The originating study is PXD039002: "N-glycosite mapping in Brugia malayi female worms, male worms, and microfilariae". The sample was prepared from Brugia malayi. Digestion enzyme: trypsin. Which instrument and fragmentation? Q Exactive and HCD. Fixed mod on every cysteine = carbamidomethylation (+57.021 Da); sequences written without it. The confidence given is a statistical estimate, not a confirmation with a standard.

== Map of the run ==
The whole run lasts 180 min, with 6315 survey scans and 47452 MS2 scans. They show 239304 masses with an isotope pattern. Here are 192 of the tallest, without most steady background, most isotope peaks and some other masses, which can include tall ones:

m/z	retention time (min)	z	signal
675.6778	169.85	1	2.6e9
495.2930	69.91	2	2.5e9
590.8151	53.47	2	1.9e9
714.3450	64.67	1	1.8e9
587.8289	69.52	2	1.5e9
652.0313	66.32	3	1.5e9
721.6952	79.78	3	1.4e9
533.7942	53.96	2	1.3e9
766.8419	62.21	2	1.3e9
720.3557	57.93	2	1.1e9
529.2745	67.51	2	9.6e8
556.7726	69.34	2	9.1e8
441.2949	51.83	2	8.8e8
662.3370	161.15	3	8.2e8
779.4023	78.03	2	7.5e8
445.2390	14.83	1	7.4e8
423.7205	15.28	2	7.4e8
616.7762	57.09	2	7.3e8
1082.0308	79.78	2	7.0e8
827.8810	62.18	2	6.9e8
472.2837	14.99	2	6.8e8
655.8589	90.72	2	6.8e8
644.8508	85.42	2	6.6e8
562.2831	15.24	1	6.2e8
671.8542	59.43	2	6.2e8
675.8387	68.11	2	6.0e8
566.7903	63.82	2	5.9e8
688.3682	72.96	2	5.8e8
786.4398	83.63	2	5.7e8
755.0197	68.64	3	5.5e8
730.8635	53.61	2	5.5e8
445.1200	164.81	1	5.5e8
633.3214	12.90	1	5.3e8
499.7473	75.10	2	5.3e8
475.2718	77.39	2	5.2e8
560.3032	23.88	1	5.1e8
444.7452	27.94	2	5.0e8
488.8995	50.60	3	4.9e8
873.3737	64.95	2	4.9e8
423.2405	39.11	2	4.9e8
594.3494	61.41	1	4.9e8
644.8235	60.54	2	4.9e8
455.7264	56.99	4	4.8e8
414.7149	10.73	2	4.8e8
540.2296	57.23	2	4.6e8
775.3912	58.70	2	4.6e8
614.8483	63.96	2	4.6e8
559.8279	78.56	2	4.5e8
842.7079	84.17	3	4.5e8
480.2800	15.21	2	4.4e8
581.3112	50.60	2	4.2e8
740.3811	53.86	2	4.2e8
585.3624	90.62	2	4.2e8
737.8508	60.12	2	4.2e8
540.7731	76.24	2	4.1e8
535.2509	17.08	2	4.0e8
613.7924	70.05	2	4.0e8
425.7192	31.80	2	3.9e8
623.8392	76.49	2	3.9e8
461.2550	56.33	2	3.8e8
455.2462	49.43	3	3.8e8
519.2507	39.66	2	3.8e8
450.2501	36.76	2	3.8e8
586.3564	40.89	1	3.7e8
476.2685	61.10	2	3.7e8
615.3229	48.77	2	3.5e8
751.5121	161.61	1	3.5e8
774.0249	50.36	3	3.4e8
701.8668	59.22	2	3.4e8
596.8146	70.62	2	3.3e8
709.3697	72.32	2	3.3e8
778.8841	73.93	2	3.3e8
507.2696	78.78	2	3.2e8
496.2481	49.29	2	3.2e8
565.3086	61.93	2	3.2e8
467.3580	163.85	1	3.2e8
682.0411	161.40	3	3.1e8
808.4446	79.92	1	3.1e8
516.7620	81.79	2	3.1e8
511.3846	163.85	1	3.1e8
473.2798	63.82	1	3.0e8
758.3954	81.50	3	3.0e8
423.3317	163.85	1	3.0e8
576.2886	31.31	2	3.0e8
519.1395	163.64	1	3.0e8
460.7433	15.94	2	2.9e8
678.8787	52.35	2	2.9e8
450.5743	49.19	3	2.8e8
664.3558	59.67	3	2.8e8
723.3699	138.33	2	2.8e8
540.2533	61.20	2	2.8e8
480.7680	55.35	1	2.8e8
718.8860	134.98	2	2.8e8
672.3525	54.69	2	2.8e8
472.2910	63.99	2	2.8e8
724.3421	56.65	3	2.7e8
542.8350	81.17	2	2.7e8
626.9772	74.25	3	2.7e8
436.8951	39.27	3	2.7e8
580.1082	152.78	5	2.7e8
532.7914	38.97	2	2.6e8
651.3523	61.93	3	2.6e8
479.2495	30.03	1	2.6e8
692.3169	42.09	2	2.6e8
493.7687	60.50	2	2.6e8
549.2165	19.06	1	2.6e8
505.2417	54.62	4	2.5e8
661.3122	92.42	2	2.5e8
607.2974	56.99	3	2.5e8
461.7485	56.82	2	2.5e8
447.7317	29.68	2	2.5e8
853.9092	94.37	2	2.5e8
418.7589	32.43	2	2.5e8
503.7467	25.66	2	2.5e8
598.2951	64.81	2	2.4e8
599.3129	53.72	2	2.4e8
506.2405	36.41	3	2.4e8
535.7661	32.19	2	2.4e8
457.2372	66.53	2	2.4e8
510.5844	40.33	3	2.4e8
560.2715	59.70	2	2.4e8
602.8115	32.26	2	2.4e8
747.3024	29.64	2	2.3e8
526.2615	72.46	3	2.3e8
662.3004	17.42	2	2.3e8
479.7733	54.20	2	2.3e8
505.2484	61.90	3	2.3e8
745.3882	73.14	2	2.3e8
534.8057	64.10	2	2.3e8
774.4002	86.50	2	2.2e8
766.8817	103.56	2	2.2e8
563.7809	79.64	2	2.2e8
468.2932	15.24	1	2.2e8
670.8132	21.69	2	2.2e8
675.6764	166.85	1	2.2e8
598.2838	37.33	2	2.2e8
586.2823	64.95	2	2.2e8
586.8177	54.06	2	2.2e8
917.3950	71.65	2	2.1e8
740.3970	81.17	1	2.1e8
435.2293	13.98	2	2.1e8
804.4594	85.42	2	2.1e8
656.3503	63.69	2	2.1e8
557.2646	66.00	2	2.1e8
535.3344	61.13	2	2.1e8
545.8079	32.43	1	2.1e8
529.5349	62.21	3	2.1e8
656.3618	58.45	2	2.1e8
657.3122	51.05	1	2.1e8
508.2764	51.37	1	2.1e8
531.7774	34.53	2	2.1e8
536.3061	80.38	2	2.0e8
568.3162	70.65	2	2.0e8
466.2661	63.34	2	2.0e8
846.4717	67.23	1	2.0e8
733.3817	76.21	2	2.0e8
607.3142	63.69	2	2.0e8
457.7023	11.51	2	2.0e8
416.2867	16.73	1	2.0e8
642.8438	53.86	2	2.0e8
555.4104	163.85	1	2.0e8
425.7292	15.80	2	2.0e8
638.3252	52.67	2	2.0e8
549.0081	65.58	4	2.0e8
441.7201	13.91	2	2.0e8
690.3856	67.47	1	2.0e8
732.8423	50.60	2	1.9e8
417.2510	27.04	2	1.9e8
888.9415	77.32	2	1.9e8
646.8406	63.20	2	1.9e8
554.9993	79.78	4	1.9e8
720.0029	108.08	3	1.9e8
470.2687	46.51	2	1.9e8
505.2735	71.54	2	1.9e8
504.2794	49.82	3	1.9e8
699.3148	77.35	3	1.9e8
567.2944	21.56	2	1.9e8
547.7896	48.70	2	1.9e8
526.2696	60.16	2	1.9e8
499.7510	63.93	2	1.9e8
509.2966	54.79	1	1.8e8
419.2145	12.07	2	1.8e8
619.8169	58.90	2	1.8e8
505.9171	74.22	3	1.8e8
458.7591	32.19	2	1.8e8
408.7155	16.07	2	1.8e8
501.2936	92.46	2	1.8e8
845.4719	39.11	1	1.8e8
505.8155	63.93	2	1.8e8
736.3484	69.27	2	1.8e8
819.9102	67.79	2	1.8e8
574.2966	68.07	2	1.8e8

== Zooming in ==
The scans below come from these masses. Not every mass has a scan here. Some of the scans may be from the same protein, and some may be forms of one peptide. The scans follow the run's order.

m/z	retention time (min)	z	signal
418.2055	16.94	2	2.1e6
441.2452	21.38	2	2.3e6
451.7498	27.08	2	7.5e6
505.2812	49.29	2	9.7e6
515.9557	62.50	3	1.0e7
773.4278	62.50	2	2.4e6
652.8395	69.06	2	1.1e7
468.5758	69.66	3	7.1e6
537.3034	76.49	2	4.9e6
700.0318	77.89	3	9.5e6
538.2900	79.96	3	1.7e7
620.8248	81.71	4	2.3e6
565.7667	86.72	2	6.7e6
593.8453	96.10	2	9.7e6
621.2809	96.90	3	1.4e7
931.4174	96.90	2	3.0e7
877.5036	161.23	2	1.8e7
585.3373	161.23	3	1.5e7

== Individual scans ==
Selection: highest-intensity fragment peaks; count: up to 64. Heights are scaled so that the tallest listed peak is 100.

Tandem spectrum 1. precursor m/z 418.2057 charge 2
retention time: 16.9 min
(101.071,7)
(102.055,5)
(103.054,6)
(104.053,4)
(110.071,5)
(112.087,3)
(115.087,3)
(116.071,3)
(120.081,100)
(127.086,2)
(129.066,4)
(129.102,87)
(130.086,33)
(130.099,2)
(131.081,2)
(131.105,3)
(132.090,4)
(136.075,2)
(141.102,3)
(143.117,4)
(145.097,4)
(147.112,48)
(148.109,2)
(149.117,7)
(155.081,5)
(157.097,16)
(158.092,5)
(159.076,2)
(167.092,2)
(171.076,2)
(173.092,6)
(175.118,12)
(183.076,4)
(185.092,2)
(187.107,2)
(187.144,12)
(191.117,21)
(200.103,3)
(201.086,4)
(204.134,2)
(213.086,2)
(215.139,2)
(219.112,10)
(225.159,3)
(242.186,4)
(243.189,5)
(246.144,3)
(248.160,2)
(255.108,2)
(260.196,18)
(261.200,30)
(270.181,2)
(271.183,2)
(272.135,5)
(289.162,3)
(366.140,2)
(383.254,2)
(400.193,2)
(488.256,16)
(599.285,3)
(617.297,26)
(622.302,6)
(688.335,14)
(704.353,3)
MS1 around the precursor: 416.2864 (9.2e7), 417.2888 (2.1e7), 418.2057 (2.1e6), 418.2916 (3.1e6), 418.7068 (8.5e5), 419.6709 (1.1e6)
Match: FAEAQNR (highly likely, 90%)
Annotation:
(101.071,7) Q immonium
(102.055,5) E immonium
(103.054,6) ?
(104.053,4) ?
(110.071,5) ?
(112.087,3) R-NH3 immonium
(115.087,3) ?
(116.071,3) ?
(120.081,100) F immonium
(127.086,2) ?
(129.066,4) ?
(129.102,87) ?
(130.086,33) ?
(130.099,2) ?
(131.081,2) ?
(131.105,3) ?
(132.090,4) ?
(136.075,2) ?
(141.102,3) ?
(143.117,4) ?
(145.097,4) ?
(147.112,48) ?
(148.109,2) ?
(149.117,7) ?
(155.081,5) ?
(157.097,16) ?
(158.092,5) y1-NH3
(159.076,2) ?
(167.092,2) ?
(171.076,2) ?
(173.092,6) ?
(175.118,12) y1
(183.076,4) ?
(185.092,2) ?
(187.107,2) ?
(187.144,12) ?
(191.117,21) a2
(200.103,3) ?
(201.086,4) ?
(204.134,2) ?
(213.086,2) ?
(215.139,2) ?
(219.112,10) b2
(225.159,3) ?
(242.186,4) ?
(243.189,5) ?
(246.144,3) ?
(248.160,2) ?
(255.108,2) ?
(260.196,18) ?
(261.200,30) ?
(270.181,2) ?
(271.183,2) ?
(272.135,5) y2-NH3
(289.162,3) y2
(366.140,2) ?
(383.254,2) ?
(400.193,2) y3-NH3
(488.256,16) y4
(599.285,3) y5-H2O
(617.297,26) y5
(622.302,6) ?
(688.335,14) y6
(704.353,3) ?

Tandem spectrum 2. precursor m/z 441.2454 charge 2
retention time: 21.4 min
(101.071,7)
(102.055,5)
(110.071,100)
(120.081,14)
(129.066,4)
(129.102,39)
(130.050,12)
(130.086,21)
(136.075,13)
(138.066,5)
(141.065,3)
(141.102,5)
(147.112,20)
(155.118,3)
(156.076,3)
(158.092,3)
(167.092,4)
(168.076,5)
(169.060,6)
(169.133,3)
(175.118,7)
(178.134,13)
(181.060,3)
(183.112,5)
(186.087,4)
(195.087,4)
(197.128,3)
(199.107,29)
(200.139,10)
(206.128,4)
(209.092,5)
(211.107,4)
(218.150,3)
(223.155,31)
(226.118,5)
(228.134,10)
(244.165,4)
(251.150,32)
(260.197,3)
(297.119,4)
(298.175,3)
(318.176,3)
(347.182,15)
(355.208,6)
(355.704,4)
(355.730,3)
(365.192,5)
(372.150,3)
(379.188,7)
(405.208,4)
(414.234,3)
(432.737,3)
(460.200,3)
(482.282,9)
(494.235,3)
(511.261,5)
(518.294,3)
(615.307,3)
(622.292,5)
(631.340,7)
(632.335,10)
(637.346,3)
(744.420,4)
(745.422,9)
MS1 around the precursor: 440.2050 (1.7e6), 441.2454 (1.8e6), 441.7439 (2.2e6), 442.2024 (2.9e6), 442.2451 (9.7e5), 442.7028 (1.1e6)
Match: HLNEQLK (almost certain, 99%)
Annotation:
(101.071,7) Q immonium
(102.055,5) E immonium
(110.071,100) H immonium
(120.081,14) ?
(129.066,4) ?
(129.102,39) y1-H2O
(130.050,12) ?
(130.086,21) y1-NH3
(136.075,13) ?
(138.066,5) ?
(141.065,3) ?
(141.102,5) ?
(147.112,20) y1
(155.118,3) ?
(156.076,3) ?
(158.092,3) ?
(167.092,4) ?
(168.076,5) ?
(169.060,6) ?
(169.133,3) ?
(175.118,7) ?
(178.134,13) ?
(181.060,3) ?
(183.112,5) ?
(186.087,4) ?
(195.087,4) ?
(197.128,3) ?
(199.107,29) ?
(200.139,10) LN-CO internal
(206.128,4) ?
(209.092,5) ?
(211.107,4) ?
(218.150,3) ?
(223.155,31) a2
(226.118,5) ?
(228.134,10) LN internal
(244.165,4) ?
(251.150,32) b2
(260.197,3) y2
(297.119,4) ?
(298.175,3) ?
(318.176,3) ?
(347.182,15) b3-H2O
(355.208,6) ?
(355.704,4) ?
(355.730,3) ?
(365.192,5) b3
(372.150,3) NEQ internal
(379.188,7) ?
(405.208,4) ?
(414.234,3) ?
(432.737,3) ?
(460.200,3) ?
(482.282,9) ?
(494.235,3) b4
(511.261,5) ?
(518.294,3) ?
(615.307,3) ?
(622.292,5) b5
(631.340,7) y5
(632.335,10) ?
(637.346,3) ?
(744.420,4) y6
(745.422,9) ?

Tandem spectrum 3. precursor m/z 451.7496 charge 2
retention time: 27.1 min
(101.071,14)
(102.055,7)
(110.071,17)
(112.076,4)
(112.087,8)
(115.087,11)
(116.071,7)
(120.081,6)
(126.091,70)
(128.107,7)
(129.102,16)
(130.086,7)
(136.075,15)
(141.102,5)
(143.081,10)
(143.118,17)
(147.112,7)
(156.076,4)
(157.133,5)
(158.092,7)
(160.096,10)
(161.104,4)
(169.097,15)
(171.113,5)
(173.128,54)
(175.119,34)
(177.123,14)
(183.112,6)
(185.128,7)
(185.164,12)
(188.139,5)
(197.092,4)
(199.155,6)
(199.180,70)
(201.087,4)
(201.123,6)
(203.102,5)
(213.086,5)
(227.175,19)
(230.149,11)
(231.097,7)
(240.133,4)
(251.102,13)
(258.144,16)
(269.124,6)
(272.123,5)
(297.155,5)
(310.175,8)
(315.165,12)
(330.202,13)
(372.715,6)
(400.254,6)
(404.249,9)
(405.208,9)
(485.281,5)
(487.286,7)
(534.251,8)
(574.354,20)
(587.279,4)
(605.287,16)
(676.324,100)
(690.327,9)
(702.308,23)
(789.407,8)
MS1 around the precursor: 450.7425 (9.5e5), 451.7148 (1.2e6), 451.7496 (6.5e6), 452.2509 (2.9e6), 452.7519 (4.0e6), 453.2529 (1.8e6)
Match: LIAAETER (almost certain, 99%)
Annotation:
(101.071,14) ?
(102.055,7) E immonium
(110.071,17) ?
(112.076,4) ?
(112.087,8) R-NH3 immonium
(115.087,11) ?
(116.071,7) ?
(120.081,6) ?
(126.091,70) ?
(128.107,7) ?
(129.102,16) ?
(130.086,7) ?
(136.075,15) ?
(141.102,5) ?
(143.081,10) ?
(143.118,17) ?
(147.112,7) ?
(156.076,4) ?
(157.133,5) ?
(158.092,7) y1-NH3
(160.096,10) ?
(161.104,4) ?
(169.097,15) ?
(171.113,5) ?
(173.128,54) ?
(175.119,34) y1
(177.123,14) ?
(183.112,6) ?
(185.128,7) ?
(185.164,12) ?
(188.139,5) ?
(197.092,4) ?
(199.155,6) ?
(199.180,70) a2
(201.087,4) ?
(201.123,6) ?
(203.102,5) ?
(213.086,5) ?
(227.175,19) b2
(230.149,11) ?
(231.097,7) ?
(240.133,4) ?
(251.102,13) ?
(258.144,16) ?
(269.124,6) ?
(272.123,5) AAE internal
(297.155,5) ?
(310.175,8) ?
(315.165,12) ?
(330.202,13) ?
(372.715,6) ?
(400.254,6) ?
(404.249,9) ?
(405.208,9) y3
(485.281,5) ?
(487.286,7) ?
(534.251,8) y4
(574.354,20) ?
(587.279,4) y5-H2O
(605.287,16) y5
(676.324,100) y6
(690.327,9) ?
(702.308,23) ?
(789.407,8) y7

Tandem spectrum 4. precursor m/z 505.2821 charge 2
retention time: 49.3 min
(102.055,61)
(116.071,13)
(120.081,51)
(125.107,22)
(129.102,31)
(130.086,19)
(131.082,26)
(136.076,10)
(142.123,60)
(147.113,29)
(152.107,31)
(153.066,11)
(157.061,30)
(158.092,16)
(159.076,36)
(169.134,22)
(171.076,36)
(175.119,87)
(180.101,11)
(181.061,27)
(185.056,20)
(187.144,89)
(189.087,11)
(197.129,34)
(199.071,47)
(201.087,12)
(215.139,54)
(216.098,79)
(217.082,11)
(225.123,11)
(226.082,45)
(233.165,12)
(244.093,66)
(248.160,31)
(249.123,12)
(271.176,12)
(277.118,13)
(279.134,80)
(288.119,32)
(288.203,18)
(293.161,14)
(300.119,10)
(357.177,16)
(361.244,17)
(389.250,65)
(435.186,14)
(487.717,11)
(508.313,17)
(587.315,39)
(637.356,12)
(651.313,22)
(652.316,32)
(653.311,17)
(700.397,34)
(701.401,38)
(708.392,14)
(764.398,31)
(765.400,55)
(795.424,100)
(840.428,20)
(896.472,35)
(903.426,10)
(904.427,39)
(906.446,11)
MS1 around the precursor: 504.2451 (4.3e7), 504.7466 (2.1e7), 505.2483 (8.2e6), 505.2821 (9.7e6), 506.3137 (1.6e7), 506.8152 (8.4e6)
Match: LTSAEFLTK (almost certain, 99%)
Annotation:
(102.055,61) E immonium
(116.071,13) ?
(120.081,51) F immonium
(125.107,22) ?
(129.102,31) y1-H2O
(130.086,19) y1-NH3
(131.082,26) ?
(136.076,10) ?
(142.123,60) ?
(147.113,29) y1
(152.107,31) ?
(153.066,11) ?
(157.061,30) ?
(158.092,16) ?
(159.076,36) ?
(169.134,22) ?
(171.076,36) ?
(175.119,87) ?
(180.101,11) ?
(181.061,27) ?
(185.056,20) ?
(187.144,89) a2
(189.087,11) ?
(197.129,34) b2-H2O
(199.071,47) ?
(201.087,12) ?
(215.139,54) b2
(216.098,79) ?
(217.082,11) ?
(225.123,11) ?
(226.082,45) ?
(233.165,12) ?
(244.093,66) ?
(248.160,31) y2
(249.123,12) ?
(271.176,12) ?
(277.118,13) ?
(279.134,80) ?
(288.119,32) SAE internal
(288.203,18) ?
(293.161,14) ?
(300.119,10) ?
(357.177,16) ?
(361.244,17) y3
(389.250,65) ?
(435.186,14) SAEF internal
(487.717,11) ?
(508.313,17) y4
(587.315,39) ?
(637.356,12) y5
(651.313,22) ?
(652.316,32) ?
(653.311,17) ?
(700.397,34) ?
(701.401,38) ?
(708.392,14) y6
(764.398,31) ?
(765.400,55) ?
(795.424,100) y7
(840.428,20) ?
(896.472,35) y8
(903.426,10) ?
(904.427,39) ?
(906.446,11) ?
Likely also present: NELM[Oxidation]DTIR (2+), giving y1 175.12, b2 244.09, y2 288.20, b3 357.18, y3 389.25, y5 651.31, y6 764.40

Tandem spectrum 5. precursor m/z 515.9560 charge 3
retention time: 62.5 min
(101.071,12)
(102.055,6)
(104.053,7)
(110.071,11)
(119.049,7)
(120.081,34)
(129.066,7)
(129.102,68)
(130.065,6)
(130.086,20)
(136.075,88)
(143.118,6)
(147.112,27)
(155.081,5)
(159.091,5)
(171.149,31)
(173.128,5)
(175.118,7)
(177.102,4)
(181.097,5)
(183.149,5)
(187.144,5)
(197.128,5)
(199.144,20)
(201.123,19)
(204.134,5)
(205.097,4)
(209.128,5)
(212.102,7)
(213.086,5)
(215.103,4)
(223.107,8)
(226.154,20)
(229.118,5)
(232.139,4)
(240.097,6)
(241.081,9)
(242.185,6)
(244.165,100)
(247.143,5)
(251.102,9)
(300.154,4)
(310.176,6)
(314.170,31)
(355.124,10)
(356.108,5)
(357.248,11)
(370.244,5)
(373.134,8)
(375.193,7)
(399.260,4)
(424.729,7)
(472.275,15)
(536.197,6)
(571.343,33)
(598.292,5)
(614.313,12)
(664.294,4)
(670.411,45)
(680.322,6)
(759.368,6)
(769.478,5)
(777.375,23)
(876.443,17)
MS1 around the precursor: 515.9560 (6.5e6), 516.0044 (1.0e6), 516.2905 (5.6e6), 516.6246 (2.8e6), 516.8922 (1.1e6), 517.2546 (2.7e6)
Match: LKQEDYVVVDIPK (almost certain, 99%)
Annotation:
(101.071,12) Q immonium
(102.055,6) E immonium
(104.053,7) ?
(110.071,11) ?
(119.049,7) ?
(120.081,34) ?
(129.066,7) ?
(129.102,68) y1-H2O
(130.065,6) ?
(130.086,20) y1-NH3
(136.075,88) Y immonium
(143.118,6) ?
(147.112,27) y1
(155.081,5) ?
(159.091,5) ?
(171.149,31) VV-CO internal
(173.128,5) ?
(175.118,7) ?
(177.102,4) ?
(181.097,5) ?
(183.149,5) ?
(187.144,5) ?
(197.128,5) ?
(199.144,20) VV internal
(201.123,19) DI-CO internal
(204.134,5) ?
(205.097,4) ?
(209.128,5) ?
(212.102,7) ?
(213.086,5) ?
(215.103,4) VD internal
(223.107,8) ?
(226.154,20) y2-H2O
(229.118,5) DI internal
(232.139,4) ?
(240.097,6) ?
(241.081,9) ?
(242.185,6) b2
(244.165,100) y2
(247.143,5) ?
(251.102,9) ?
(300.154,4) ?
(310.176,6) ?
(314.170,31) VVD internal
(355.124,10) QED-H2O internal
(356.108,5) ?
(357.248,11) y3
(370.244,5) b3
(373.134,8) QED internal
(375.193,7) ?
(399.260,4) ?
(424.729,7) ?
(472.275,15) y4
(536.197,6) QEDY internal
(571.343,33) y5
(598.292,5) ?
(614.313,12) b5
(664.294,4) ?
(670.411,45) y6
(680.322,6) ?
(759.368,6) b6-H2O
(769.478,5) y7
(777.375,23) b6
(876.443,17) b7

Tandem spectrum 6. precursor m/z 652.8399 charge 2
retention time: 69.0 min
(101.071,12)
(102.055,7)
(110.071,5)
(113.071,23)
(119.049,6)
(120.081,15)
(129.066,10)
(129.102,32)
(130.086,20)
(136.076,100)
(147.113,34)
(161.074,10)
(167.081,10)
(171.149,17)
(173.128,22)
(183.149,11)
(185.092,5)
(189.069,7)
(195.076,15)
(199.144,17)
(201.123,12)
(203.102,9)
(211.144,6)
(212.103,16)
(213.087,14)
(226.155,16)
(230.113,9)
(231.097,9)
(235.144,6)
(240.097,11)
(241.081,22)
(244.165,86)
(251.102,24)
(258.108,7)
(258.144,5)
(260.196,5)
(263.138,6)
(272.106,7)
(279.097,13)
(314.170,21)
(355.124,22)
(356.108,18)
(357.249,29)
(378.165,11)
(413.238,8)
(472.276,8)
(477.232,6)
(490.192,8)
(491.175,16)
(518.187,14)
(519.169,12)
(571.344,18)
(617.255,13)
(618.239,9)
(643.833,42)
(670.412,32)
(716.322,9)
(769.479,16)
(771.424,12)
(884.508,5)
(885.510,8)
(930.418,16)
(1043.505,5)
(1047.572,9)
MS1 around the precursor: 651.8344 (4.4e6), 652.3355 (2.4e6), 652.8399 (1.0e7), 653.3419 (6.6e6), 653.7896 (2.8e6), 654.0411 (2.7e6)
Compared with scan 5, the neutral mass is about 241.18 Da lighter. Shared peaks include that scan's y1, y2, y3, y4, y5, y6 and y7.
Match: QEDYVVVDIPK (almost certain, 99%)
Annotation:
(101.071,12) a1
(102.055,7) E immonium
(110.071,5) ?
(113.071,23) ?
(119.049,6) ?
(120.081,15) ?
(129.066,10) ?
(129.102,32) y1-H2O
(130.086,20) y1-NH3
(136.076,100) Y immonium
(147.113,34) y1
(161.074,10) ?
(167.081,10) ?
(171.149,17) VV-CO internal
(173.128,22) ?
(183.149,11) IP-CO internal
(185.092,5) ?
(189.069,7) ?
(195.076,15) ?
(199.144,17) VV internal
(201.123,12) ?
(203.102,9) ?
(211.144,6) IP internal
(212.103,16) ?
(213.087,14) ?
(226.155,16) y2-H2O
(230.113,9) a2
(231.097,9) ?
(235.144,6) YV-CO internal
(240.097,11) b2-H2O
(241.081,22) b2-NH3
(244.165,86) y2
(251.102,24) DY-CO internal
(258.108,7) b2
(258.144,5) ?
(260.196,5) ?
(263.138,6) YV internal
(272.106,7) ?
(279.097,13) DY internal
(314.170,21) VVD internal
(355.124,22) b3-H2O
(356.108,18) b3-NH3
(357.249,29) y3
(378.165,11) DYV internal
(413.238,8) VVVD internal
(472.276,8) y4
(477.232,6) DYVV internal
(490.192,8) ?
(491.175,16) ?
(518.187,14) b4-H2O
(519.169,12) b4-NH3
(571.344,18) y5
(617.255,13) b5-H2O
(618.239,9) b5-NH3
(643.833,42) precursor-H2O++
(670.412,32) y6
(716.322,9) b6-H2O
(769.479,16) y7
(771.424,12) ?
(884.508,5) ?
(885.510,8) ?
(930.418,16) b8-H2O
(1043.505,5) b9-H2O
(1047.572,9) y9

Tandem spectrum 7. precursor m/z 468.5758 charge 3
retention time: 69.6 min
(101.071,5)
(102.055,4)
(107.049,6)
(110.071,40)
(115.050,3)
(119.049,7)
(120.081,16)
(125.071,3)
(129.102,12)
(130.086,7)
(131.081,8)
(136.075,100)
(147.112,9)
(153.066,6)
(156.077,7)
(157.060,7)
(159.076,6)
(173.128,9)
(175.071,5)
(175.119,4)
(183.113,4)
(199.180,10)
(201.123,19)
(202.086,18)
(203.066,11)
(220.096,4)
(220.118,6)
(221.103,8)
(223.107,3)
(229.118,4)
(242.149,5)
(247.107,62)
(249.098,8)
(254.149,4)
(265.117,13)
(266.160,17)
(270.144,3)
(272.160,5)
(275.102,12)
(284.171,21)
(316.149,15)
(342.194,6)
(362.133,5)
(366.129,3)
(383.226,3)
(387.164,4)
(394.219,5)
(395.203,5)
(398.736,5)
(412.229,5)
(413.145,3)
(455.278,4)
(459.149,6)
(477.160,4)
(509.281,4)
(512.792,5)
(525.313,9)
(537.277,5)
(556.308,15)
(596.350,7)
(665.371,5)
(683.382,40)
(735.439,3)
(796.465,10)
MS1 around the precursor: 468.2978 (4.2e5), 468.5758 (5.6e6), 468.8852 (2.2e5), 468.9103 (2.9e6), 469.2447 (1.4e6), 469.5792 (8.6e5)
Match: EYSDLISALQHK (almost certain, 99%)
Annotation:
(101.071,5) Q immonium
(102.055,4) a1
(107.049,6) ?
(110.071,40) H immonium
(115.050,3) ?
(119.049,7) ?
(120.081,16) ?
(125.071,3) ?
(129.102,12) y1-H2O
(130.086,7) y1-NH3
(131.081,8) SA-CO internal
(136.075,100) Y immonium
(147.112,9) y1
(153.066,6) ?
(156.077,7) ?
(157.060,7) ?
(159.076,6) SA internal
(173.128,9) IS-CO internal
(175.071,5) SD-CO internal
(175.119,4) ?
(183.113,4) IS-H2O internal
(199.180,10) ?
(201.123,19) IS internal
(202.086,18) ?
(203.066,11) SD internal
(220.096,4) ?
(220.118,6) ?
(221.103,8) ?
(223.107,3) ?
(229.118,4) DL internal
(242.149,5) LQ internal
(247.107,62) ?
(249.098,8) ?
(254.149,4) ISA-H2O internal
(265.117,13) a2
(266.160,17) y2-H2O
(270.144,3) ?
(272.160,5) ISA internal
(275.102,12) b2-H2O
(284.171,21) y2
(316.149,15) SDL internal
(342.194,6) y6++
(362.133,5) b3-H2O
(366.129,3) YSD internal
(383.226,3) ?
(387.164,4) ?
(394.219,5) y3-H2O
(395.203,5) y3-NH3
(398.736,5) y7++
(412.229,5) y3
(413.145,3) ?
(455.278,4) y8++
(459.149,6) ?
(477.160,4) b4-H2O
(509.281,4) ?
(512.792,5) y9++
(525.313,9) y4
(537.277,5) ?
(556.308,15) y10++
(596.350,7) y5
(665.371,5) y6-H2O
(683.382,40) y6
(735.439,3) ?
(796.465,10) y7

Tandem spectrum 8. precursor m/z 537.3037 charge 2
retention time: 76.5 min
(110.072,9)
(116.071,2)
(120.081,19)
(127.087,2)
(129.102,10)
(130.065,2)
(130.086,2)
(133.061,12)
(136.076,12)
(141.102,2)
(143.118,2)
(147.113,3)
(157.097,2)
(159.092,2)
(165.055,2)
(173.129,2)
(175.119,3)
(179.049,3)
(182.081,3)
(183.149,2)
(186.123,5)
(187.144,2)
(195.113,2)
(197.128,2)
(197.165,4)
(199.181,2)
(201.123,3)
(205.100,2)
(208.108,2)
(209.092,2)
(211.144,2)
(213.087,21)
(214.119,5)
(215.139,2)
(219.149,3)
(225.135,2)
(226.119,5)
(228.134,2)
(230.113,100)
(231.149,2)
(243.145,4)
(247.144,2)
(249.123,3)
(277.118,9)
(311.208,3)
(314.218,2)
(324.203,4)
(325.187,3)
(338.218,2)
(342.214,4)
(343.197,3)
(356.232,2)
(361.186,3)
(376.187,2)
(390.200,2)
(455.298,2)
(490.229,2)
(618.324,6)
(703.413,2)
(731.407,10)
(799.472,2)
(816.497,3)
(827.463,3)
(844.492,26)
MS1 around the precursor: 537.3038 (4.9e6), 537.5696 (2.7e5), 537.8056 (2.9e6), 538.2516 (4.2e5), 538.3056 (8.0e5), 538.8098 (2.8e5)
Match: KNVFEILPN (almost certain, 99%)
Annotation:
(110.072,9) ?
(116.071,2) ?
(120.081,19) F immonium
(127.087,2) ?
(129.102,10) ?
(130.065,2) ?
(130.086,2) ?
(133.061,12) y1
(136.076,12) ?
(141.102,2) ?
(143.118,2) ?
(147.113,3) ?
(157.097,2) ?
(159.092,2) ?
(165.055,2) ?
(173.129,2) ?
(175.119,3) ?
(179.049,3) ?
(182.081,3) ?
(183.149,2) LP-CO internal
(186.123,5) NV-CO internal
(187.144,2) ?
(195.113,2) ?
(197.128,2) ?
(197.165,4) ?
(199.181,2) ?
(201.123,3) ?
(205.100,2) ?
(208.108,2) ?
(209.092,2) ?
(211.144,2) LP internal
(213.087,21) y2-NH3
(214.119,5) NV internal
(215.139,2) ?
(219.149,3) VF-CO internal
(225.135,2) b2-H2O
(226.119,5) b2-NH3
(228.134,2) ?
(230.113,100) y2
(231.149,2) ?
(243.145,4) b2
(247.144,2) VF internal
(249.123,3) FE-CO internal
(277.118,9) FE internal
(311.208,3) ?
(314.218,2) a3
(324.203,4) b3-H2O
(325.187,3) b3-NH3
(338.218,2) ?
(342.214,4) b3
(343.197,3) y3
(356.232,2) ?
(361.186,3) NVF internal
(376.187,2) VFE internal
(390.200,2) FEI internal
(455.298,2) ?
(490.229,2) NVFE internal
(618.324,6) b5
(703.413,2) a6
(731.407,10) b6
(799.472,2) ?
(816.497,3) a7
(827.463,3) b7-NH3
(844.492,26) b7

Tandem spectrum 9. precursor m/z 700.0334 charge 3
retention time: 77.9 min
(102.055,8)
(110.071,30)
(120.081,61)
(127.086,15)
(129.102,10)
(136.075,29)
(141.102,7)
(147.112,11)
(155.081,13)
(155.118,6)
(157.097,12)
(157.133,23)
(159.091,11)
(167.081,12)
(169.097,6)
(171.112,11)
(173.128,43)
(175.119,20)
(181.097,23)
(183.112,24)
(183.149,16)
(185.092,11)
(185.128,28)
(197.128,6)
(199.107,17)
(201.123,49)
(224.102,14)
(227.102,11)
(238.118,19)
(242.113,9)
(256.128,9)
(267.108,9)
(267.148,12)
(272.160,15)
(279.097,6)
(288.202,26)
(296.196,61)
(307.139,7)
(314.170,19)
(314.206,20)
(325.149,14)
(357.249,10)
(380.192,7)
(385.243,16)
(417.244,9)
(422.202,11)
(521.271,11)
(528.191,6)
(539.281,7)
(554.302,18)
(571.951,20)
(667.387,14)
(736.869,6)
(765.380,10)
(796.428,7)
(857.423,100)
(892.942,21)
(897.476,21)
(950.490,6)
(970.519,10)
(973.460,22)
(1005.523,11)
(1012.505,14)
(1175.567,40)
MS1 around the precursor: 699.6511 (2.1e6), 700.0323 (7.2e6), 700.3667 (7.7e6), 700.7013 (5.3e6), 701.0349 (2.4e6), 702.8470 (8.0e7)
Match: ISLAPSGPTVYDTEIHEIR (almost certain, 99%)
Annotation:
(102.055,8) E immonium
(110.071,30) H immonium
(120.081,61) ?
(127.086,15) GP-CO internal
(129.102,10) ?
(136.075,29) Y immonium
(141.102,7) AP-CO internal
(147.112,11) ?
(155.081,13) GP internal
(155.118,6) ?
(157.097,12) PS-CO internal
(157.133,23) LA-CO internal
(159.091,11) ?
(167.081,12) PS-H2O internal
(169.097,6) AP internal
(171.112,11) PT-CO internal
(173.128,43) a2
(175.119,20) y1
(181.097,23) PT-H2O internal
(183.112,24) b2-H2O
(183.149,16) ?
(185.092,11) PS internal
(185.128,28) LA internal
(197.128,6) ?
(199.107,17) PT internal
(201.123,49) b2
(224.102,14) PSG-H2O internal
(227.102,11) ?
(238.118,19) APS-H2O internal
(242.113,9) PSG internal
(256.128,9) APS internal
(267.108,9) HE internal
(267.148,12) ?
(272.160,15) SLA internal
(279.097,6) YD internal
(288.202,26) y2
(296.196,61) b3-H2O
(307.139,7) ?
(314.170,19) ?
(314.206,20) b3
(325.149,14) ?
(357.249,10) a4
(380.192,7) EIH internal
(385.243,16) b4
(417.244,9) y3
(422.202,11) ?
(521.271,11) ?
(528.191,6) ?
(539.281,7) PSGPTV internal
(554.302,18) y4
(571.951,20) ?
(667.387,14) y5
(736.869,6) y12++
(765.380,10) y13++
(796.428,7) y6
(857.423,100) y15++
(892.942,21) y16++
(897.476,21) y7
(950.490,6) ?
(970.519,10) ?
(973.460,22) ?
(1005.523,11) ?
(1012.505,14) y8
(1175.567,40) y9

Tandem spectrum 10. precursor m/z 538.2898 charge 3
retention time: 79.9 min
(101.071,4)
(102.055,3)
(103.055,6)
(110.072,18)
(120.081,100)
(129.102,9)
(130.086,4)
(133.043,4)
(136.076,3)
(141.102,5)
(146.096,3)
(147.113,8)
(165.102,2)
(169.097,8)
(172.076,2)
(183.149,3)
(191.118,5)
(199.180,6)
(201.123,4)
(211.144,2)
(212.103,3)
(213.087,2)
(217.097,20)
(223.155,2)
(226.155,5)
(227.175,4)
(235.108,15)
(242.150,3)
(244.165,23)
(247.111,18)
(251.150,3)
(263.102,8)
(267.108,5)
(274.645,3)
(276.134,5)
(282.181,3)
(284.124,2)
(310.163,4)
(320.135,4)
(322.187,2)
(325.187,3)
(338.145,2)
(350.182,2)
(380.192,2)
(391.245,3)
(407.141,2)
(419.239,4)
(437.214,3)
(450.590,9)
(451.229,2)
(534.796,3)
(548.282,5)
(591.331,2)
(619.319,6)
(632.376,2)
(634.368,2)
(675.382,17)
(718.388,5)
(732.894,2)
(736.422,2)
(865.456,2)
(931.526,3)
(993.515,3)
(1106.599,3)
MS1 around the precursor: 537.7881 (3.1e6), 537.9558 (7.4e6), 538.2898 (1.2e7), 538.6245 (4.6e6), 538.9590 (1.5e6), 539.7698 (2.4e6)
Match: FDPALHEAVFQIPK as its M+1 isotope (almost certain, 99%)
Annotation:
(101.071,4) Q immonium
(102.055,3) E immonium
(103.055,6) ?
(110.072,18) H immonium
(120.081,100) F immonium
(129.102,9) y1-H2O
(130.086,4) y1-NH3
(133.043,4) ?
(136.076,3) ?
(141.102,5) PA-CO internal
(146.096,3) ?
(147.113,8) y1
(165.102,2) ?
(169.097,8) PA internal
(172.076,2) ?
(183.149,3) IP-CO internal
(191.118,5) ?
(199.180,6) ?
(201.123,4) ?
(211.144,2) IP internal
(212.103,3) ?
(213.087,2) DP internal
(217.097,20) ?
(223.155,2) LH-CO internal
(226.155,5) y2-H2O
(227.175,4) ?
(235.108,15) a2
(242.150,3) QI internal
(244.165,23) y2
(247.111,18) ?
(251.150,3) LH internal
(263.102,8) b2
(267.108,5) HE internal
(274.645,3) ?
(276.134,5) FQ internal
(282.181,3) PAL internal
(284.124,2) DPA internal
(310.163,4) ?
(320.135,4) HEA-H2O internal
(322.187,2) ALH internal
(325.187,3) ?
(338.145,2) HEA internal
(350.182,2) ?
(380.192,2) LHE internal
(391.245,3) ?
(407.141,2) ?
(419.239,4) PALH internal
(437.214,3) HEAV internal
(450.590,9) y12+++
(451.229,2) ALHE internal
(534.796,3) y9++
(548.282,5) PALHE internal
(591.331,2) y10++
(619.319,6) PALHEA internal
(632.376,2) y5
(634.368,2) ?
(675.382,17) y12++
(718.388,5) ?
(732.894,2) y13++
(736.422,2) ?
(865.456,2) ?
(931.526,3) y8
(993.515,3) ?
(1106.599,3) ?

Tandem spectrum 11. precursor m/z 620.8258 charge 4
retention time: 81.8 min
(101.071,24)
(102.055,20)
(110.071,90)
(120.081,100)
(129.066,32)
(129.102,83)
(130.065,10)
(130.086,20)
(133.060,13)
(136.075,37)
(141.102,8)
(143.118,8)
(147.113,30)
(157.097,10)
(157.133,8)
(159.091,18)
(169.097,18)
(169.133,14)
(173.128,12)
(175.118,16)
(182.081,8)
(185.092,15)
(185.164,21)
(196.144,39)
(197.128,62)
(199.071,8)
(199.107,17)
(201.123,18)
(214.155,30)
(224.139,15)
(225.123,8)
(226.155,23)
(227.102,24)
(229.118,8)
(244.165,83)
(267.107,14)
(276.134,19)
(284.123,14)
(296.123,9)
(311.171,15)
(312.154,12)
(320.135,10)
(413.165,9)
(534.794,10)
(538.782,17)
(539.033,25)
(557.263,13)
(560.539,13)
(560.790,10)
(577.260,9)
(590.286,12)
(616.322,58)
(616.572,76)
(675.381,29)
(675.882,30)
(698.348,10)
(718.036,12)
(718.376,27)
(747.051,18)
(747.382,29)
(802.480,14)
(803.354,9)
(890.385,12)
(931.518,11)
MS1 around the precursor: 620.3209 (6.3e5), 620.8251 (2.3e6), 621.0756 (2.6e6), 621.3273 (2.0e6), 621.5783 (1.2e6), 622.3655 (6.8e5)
Match: QISPEGEKFDPALHEAVFQIPK (highly likely, 90%)
Annotation:
(101.071,24) a1
(102.055,20) E immonium
(110.071,90) H immonium
(120.081,100) F immonium
(129.066,32) ?
(129.102,83) y1-H2O
(130.065,10) ?
(130.086,20) y1-NH3
(133.060,13) ?
(136.075,37) ?
(141.102,8) PA-CO internal
(143.118,8) ?
(147.113,30) y1
(157.097,10) SP-CO internal
(157.133,8) ?
(159.091,18) ?
(169.097,18) PA internal
(169.133,14) ?
(173.128,12) IS-CO internal
(175.118,16) ?
(182.081,8) ?
(185.092,15) SP internal
(185.164,21) ?
(196.144,39) ?
(197.128,62) ?
(199.071,8) ?
(199.107,17) PE-CO internal
(201.123,18) IS internal
(214.155,30) a2
(224.139,15) b2-H2O
(225.123,8) b2-NH3
(226.155,23) y2-H2O
(227.102,24) PE internal
(229.118,8) ?
(244.165,83) y2
(267.107,14) HE internal
(276.134,19) FQ internal
(284.123,14) PEG internal
(296.123,9) ?
(311.171,15) b3-H2O
(312.154,12) b3-NH3
(320.135,10) ?
(413.165,9) PEGE internal
(534.794,10) y9++
(538.782,17) y19++++
(539.033,25) y19++++ isotope
(557.263,13) b10-H2O++
(560.539,13) y20++++
(560.790,10) y20++++ isotope
(577.260,9) ?
(590.286,12) ?
(616.322,58) precursor-H2O++++
(616.572,76) precursor-NH3++++
(675.381,29) y12++
(675.882,30) y12++ isotope
(698.348,10) b13-NH3++
(718.036,12) y19+++
(718.376,27) y19+++ isotope
(747.051,18) y20+++
(747.382,29) y20+++ isotope
(802.480,14) y7
(803.354,9) ?
(890.385,12) ?
(931.518,11) y8

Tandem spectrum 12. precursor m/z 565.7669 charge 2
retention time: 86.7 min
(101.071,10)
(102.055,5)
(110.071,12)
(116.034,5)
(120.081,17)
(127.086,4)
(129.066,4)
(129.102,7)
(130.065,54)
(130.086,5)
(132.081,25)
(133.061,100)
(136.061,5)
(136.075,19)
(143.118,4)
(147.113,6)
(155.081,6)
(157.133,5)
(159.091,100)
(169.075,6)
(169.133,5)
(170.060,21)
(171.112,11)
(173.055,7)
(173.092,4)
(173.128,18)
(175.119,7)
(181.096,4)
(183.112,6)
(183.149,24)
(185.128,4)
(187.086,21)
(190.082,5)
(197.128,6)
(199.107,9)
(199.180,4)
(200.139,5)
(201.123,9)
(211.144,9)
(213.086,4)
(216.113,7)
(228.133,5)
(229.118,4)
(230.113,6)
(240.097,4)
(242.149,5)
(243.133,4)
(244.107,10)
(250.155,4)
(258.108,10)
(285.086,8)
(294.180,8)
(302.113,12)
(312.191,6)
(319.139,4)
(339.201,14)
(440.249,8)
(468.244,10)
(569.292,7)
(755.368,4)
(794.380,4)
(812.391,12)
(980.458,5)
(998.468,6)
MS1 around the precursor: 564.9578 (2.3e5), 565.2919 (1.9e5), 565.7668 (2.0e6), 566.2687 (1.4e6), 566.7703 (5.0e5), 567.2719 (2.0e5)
Match: TPIQEWGWN (almost certain, 99%)
Annotation:
(101.071,10) Q immonium
(102.055,5) E immonium
(110.071,12) ?
(116.034,5) y1-NH3
(120.081,17) ?
(127.086,4) ?
(129.066,4) ?
(129.102,7) ?
(130.065,54) ?
(130.086,5) ?
(132.081,25) ?
(133.061,100) y1
(136.061,5) ?
(136.075,19) ?
(143.118,4) ?
(147.113,6) ?
(155.081,6) ?
(157.133,5) ?
(159.091,100) W immonium
(169.075,6) ?
(169.133,5) ?
(170.060,21) ?
(171.112,11) a2
(173.055,7) ?
(173.092,4) ?
(173.128,18) ?
(175.119,7) ?
(181.096,4) b2-H2O
(183.112,6) ?
(183.149,24) PI-CO internal
(185.128,4) ?
(187.086,21) ?
(190.082,5) ?
(197.128,6) ?
(199.107,9) b2
(199.180,4) ?
(200.139,5) ?
(201.123,9) ?
(211.144,9) PI internal
(213.086,4) ?
(216.113,7) WG-CO internal
(228.133,5) ?
(229.118,4) ?
(230.113,6) QE-CO internal
(240.097,4) QE-H2O internal
(242.149,5) IQ internal
(243.133,4) ?
(244.107,10) WG internal
(250.155,4) ?
(258.108,10) QE internal
(285.086,8) ?
(294.180,8) b3-H2O
(302.113,12) y2-NH3
(312.191,6) b3
(319.139,4) y2
(339.201,14) PIQ internal
(440.249,8) b4
(468.244,10) PIQE internal
(569.292,7) b5
(755.368,4) b6
(794.380,4) b7-H2O
(812.391,12) b7
(980.458,5) b8-H2O
(998.468,6) b8

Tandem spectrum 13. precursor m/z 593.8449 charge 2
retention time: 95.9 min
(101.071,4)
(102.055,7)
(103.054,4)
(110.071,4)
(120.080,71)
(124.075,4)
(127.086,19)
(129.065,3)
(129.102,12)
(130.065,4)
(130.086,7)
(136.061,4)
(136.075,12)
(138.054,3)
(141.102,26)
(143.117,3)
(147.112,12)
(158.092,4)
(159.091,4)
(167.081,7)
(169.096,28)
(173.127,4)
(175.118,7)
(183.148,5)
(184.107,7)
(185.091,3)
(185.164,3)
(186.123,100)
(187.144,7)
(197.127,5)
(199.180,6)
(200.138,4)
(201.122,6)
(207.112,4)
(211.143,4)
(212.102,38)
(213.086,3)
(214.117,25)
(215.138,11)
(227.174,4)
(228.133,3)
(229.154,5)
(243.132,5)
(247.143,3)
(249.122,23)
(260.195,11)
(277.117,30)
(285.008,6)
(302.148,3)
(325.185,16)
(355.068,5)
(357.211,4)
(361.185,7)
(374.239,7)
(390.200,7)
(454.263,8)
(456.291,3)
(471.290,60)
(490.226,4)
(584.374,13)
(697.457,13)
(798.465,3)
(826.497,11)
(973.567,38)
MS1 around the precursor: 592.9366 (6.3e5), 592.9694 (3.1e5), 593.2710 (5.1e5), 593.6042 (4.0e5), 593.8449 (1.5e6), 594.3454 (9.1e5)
Match: NVFEILPNLK (almost certain, 99%)
Annotation:
(101.071,4) ?
(102.055,7) E immonium
(103.054,4) ?
(110.071,4) ?
(120.080,71) F immonium
(124.075,4) ?
(127.086,19) ?
(129.065,3) ?
(129.102,12) y1-H2O
(130.065,4) ?
(130.086,7) y1-NH3
(136.061,4) ?
(136.075,12) ?
(138.054,3) ?
(141.102,26) ?
(143.117,3) ?
(147.112,12) y1
(158.092,4) ?
(159.091,4) ?
(167.081,7) ?
(169.096,28) ?
(173.127,4) ?
(175.118,7) ?
(183.148,5) LP-CO internal
(184.107,7) PN-CO internal
(185.091,3) ?
(185.164,3) ?
(186.123,100) a2
(187.144,7) ?
(197.127,5) ?
(199.180,6) IL-CO internal
(200.138,4) NL-CO internal
(201.122,6) ?
(207.112,4) ?
(211.143,4) LP internal
(212.102,38) PN internal
(213.086,3) ?
(214.117,25) b2
(215.138,11) EI-CO internal
(227.174,4) IL internal
(228.133,3) NL internal
(229.154,5) ?
(243.132,5) EI internal
(247.143,3) VF internal
(249.122,23) FE-CO internal
(260.195,11) y2
(277.117,30) FE internal
(285.008,6) ?
(302.148,3) ?
(325.185,16) LPN internal
(355.068,5) ?
(357.211,4) y3-NH3
(361.185,7) b3
(374.239,7) y3
(390.200,7) FEI internal
(454.263,8) y4-NH3
(456.291,3) ?
(471.290,60) y4
(490.226,4) b4
(584.374,13) y5
(697.457,13) y6
(798.465,3) ?
(826.497,11) y7
(973.567,38) y8

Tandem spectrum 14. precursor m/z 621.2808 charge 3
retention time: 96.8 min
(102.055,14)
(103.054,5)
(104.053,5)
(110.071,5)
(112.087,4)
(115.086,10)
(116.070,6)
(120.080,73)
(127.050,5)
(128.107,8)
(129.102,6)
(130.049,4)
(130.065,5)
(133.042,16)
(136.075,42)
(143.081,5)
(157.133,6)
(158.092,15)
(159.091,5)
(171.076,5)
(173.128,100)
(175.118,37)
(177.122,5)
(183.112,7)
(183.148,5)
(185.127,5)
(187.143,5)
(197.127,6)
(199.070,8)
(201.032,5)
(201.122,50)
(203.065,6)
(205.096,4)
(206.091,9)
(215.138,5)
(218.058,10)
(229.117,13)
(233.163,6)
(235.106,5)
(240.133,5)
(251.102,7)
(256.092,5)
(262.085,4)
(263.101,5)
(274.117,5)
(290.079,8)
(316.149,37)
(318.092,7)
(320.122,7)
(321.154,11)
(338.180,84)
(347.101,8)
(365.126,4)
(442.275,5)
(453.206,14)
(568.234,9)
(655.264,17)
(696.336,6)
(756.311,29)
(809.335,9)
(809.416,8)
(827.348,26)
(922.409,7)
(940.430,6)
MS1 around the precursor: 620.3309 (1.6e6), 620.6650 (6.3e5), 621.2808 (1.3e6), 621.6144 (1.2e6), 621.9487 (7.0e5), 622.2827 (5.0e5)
Match: SLDLFGCELATSDDYR (almost certain, 99%)
Annotation:
(102.055,14) E immonium
(103.054,5) ?
(104.053,5) ?
(110.071,5) ?
(112.087,4) R-NH3 immonium
(115.086,10) ?
(116.070,6) ?
(120.080,73) F immonium
(127.050,5) ?
(128.107,8) ?
(129.102,6) ?
(130.049,4) ?
(130.065,5) ?
(133.042,16) C(cam) immonium
(136.075,42) Y immonium
(143.081,5) ?
(157.133,6) LA-CO internal
(158.092,15) y1-NH3
(159.091,5) ?
(171.076,5) ?
(173.128,100) a2
(175.118,37) y1
(177.122,5) ?
(183.112,7) b2-H2O
(183.148,5) ?
(185.127,5) LA internal
(187.143,5) ?
(197.127,6) ?
(199.070,8) ?
(201.032,5) ?
(201.122,50) b2
(203.065,6) SD internal
(205.096,4) FG internal
(206.091,9) ?
(215.138,5) ?
(218.058,10) GC internal
(229.117,13) LD internal
(233.163,6) ?
(235.106,5) ?
(240.133,5) ?
(251.102,7) ?
(256.092,5) ?
(262.085,4) CE-CO internal
(263.101,5) ?
(274.117,5) ?
(290.079,8) CE internal
(316.149,37) b3
(318.092,7) SDD internal
(320.122,7) ?
(321.154,11) y2-NH3
(338.180,84) y2
(347.101,8) GCE internal
(365.126,4) FGC internal
(442.275,5) ?
(453.206,14) y3
(568.234,9) y4
(655.264,17) y5
(696.336,6) ?
(756.311,29) y6
(809.335,9) y7-H2O
(809.416,8) ?
(827.348,26) y7
(922.409,7) ?
(940.430,6) y8

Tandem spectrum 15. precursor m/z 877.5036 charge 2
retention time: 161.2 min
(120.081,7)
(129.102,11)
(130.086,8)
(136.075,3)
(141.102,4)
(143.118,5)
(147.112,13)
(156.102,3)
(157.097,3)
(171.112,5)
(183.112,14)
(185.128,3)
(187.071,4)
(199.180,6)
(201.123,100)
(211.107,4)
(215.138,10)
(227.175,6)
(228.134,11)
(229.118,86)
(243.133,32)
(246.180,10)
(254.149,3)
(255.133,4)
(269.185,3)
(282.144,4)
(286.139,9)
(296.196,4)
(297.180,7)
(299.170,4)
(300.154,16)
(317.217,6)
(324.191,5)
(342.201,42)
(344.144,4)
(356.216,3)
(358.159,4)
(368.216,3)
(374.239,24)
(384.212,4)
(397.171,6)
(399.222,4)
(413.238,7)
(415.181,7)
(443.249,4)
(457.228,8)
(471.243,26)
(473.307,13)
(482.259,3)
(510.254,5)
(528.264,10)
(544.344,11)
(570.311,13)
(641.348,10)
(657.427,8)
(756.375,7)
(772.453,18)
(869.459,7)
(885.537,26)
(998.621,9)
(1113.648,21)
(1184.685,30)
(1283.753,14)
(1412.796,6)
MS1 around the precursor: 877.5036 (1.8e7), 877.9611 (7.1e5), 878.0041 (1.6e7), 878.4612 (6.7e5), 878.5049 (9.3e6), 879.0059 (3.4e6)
Match: DLLEVADILDLAVGAVK (almost certain, 99%)
Annotation:
(120.081,7) ?
(129.102,11) y1-H2O
(130.086,8) y1-NH3
(136.075,3) ?
(141.102,4) ?
(143.118,5) VA-CO internal
(147.112,13) y1
(156.102,3) ?
(157.097,3) VG internal
(171.112,5) VA internal
(183.112,14) ?
(185.128,3) LA internal
(187.071,4) AD internal
(199.180,6) LL-CO internal
(201.123,100) a2
(211.107,4) b2-H2O
(215.138,10) LE-CO internal
(227.175,6) LL internal
(228.134,11) AVG internal
(229.118,86) b2
(243.133,32) LE internal
(246.180,10) y2
(254.149,3) ?
(255.133,4) ?
(269.185,3) ?
(282.144,4) EVA-H2O internal
(286.139,9) VAD internal
(296.196,4) ?
(297.180,7) ?
(299.170,4) AVGA internal
(300.154,16) EVA internal
(317.217,6) y3
(324.191,5) b3-H2O
(342.201,42) b3
(344.144,4) ?
(356.216,3) LLE internal
(358.159,4) ?
(368.216,3) ?
(374.239,24) y4
(384.212,4) ?
(397.171,6) ?
(399.222,4) VADI internal
(413.238,7) LEVA internal
(415.181,7) EVAD internal
(443.249,4) a4
(457.228,8) DILD internal
(471.243,26) b4
(473.307,13) y5
(482.259,3) ?
(510.254,5) ?
(528.264,10) ?
(544.344,11) y6
(570.311,13) b5
(641.348,10) b6
(657.427,8) y7
(756.375,7) b7
(772.453,18) y8
(869.459,7) b8
(885.537,26) y9
(998.621,9) y10
(1113.648,21) y11
(1184.685,30) y12
(1283.753,14) y13
(1412.796,6) y14

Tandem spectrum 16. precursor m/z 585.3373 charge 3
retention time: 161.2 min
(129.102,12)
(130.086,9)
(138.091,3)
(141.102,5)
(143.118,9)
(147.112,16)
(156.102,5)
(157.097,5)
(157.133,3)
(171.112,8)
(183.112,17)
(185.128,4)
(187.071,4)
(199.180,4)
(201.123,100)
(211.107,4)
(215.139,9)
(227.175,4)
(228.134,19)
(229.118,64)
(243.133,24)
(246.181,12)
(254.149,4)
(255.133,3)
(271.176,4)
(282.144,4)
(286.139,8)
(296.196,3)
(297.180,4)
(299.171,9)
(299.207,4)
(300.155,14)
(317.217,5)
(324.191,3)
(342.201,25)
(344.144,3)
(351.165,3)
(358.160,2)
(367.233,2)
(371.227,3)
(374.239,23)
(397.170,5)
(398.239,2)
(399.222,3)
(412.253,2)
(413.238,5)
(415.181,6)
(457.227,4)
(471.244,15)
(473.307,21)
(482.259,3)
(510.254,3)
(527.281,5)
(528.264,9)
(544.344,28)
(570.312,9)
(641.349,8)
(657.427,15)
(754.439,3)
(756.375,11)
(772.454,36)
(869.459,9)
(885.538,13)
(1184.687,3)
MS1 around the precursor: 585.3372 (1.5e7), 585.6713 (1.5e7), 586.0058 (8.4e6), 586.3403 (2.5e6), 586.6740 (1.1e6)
The same neutral mass as scan 15, at another charge and at about the same time. Recurring here: that scan's y3, y4, y5, y6, y7, y8, y9 and y12.
Match: DLLEVADILDLAVGAVK (almost certain, 99%)
Annotation:
(129.102,12) y1-H2O
(130.086,9) y1-NH3
(138.091,3) ?
(141.102,5) ?
(143.118,9) VA-CO internal
(147.112,16) y1
(156.102,5) ?
(157.097,5) VG internal
(157.133,3) LA-CO internal
(171.112,8) VA internal
(183.112,17) ?
(185.128,4) LA internal
(187.071,4) AD internal
(199.180,4) LL-CO internal
(201.123,100) a2
(211.107,4) b2-H2O
(215.139,9) LE-CO internal
(227.175,4) LL internal
(228.134,19) AVG internal
(229.118,64) b2
(243.133,24) LE internal
(246.181,12) y2
(254.149,4) ?
(255.133,3) ?
(271.176,4) ?
(282.144,4) EVA-H2O internal
(286.139,8) VAD internal
(296.196,3) ?
(297.180,4) ?
(299.171,9) AVGA internal
(299.207,4) y3-H2O
(300.155,14) EVA internal
(317.217,5) y3
(324.191,3) b3-H2O
(342.201,25) b3
(344.144,3) ?
(351.165,3) ?
(358.160,2) ?
(367.233,2) ?
(371.227,3) ?
(374.239,23) y4
(397.170,5) ?
(398.239,2) ?
(399.222,3) VADI internal
(412.253,2) ?
(413.238,5) LEVA internal
(415.181,6) EVAD internal
(457.227,4) DILD internal
(471.244,15) b4
(473.307,21) y5
(482.259,3) ?
(510.254,3) ?
(527.281,5) ?
(528.264,9) ?
(544.344,28) y6
(570.312,9) b5
(641.349,8) b6
(657.427,15) y7
(754.439,3) y8-H2O
(756.375,11) b7
(772.454,36) y8
(869.459,9) b8
(885.538,13) y9
(1184.687,3) y12

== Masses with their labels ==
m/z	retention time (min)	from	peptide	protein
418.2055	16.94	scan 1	FAEAQNR	Bma-lfi-1.2
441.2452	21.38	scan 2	HLNEQLK	Bma-lfi-1.2
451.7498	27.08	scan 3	LIAAETER	Bma-lfi-1.2
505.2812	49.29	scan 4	LTSAEFLTK	GrpE protein homolog (A0A0H5S2D7)
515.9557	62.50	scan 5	LKQEDYVVVDIPK	bma-mev-1
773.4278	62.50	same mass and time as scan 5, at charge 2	LKQEDYVVVDIPK	bma-mev-1
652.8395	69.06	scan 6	QEDYVVVDIPK	bma-mev-1
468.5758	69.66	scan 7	EYSDLISALQHK	Bma-lfi-1.2
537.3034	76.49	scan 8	KNVFEILPN	Bm5853 (A0A1I9GDI3)
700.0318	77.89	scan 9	ISLAPSGPTVYDTEIHEIR	Bma-lfi-1.2
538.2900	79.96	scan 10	FDPALHEAVFQIPK as its M+1 isotope	GrpE protein homolog (A0A0H5S2D7)
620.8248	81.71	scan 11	QISPEGEKFDPALHEAVFQIPK	GrpE protein homolog (A0A0H5S2D7)
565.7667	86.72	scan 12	TPIQEWGWN	bma-mev-1
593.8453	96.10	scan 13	NVFEILPNLK	Bm5853 (A0A1I9GDI3)
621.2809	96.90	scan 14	SLDLFGCELATSDDYR	Bm5853 (A0A1I9GDI3)
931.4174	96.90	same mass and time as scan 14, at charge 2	SLDLFGCELATSDDYR	Bm5853 (A0A1I9GDI3)
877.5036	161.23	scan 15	DLLEVADILDLAVGAVK	GrpE protein homolog (A0A0H5S2D7)
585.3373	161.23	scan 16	DLLEVADILDLAVGAVK	GrpE protein homolog (A0A0H5S2D7)

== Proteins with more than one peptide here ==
- Scans 1, 2, 3, 7 and 9: 5 peptides of Major antigen (Bma-lfi-1.2, A0A4E9EQ38). These scans cover residues 219-230, 1007-1025, 1133-1139, 1375-1382 and 1652-1658 of its 2163 residues.
- Scans 4, 10, 11, 15 and 16: 4 peptides of GrpE protein homolog (Bm2566, A0A0H5S2D7). These scans cover residues 69-77, 151-167 and 202-223 of its 257 residues.
- Scans 5, 6 and 12: 3 peptides of BMA-MEV-1 (bma-mev-1, A0A0K0JJQ0). These scans cover residues 35-43 and 175-187 of its 188 residues.
- Scans 8, 13 and 14: 3 peptides of Bm5853 (Bm5853, A0A1I9GDI3). These scans cover residues 143-169 of its 279 residues.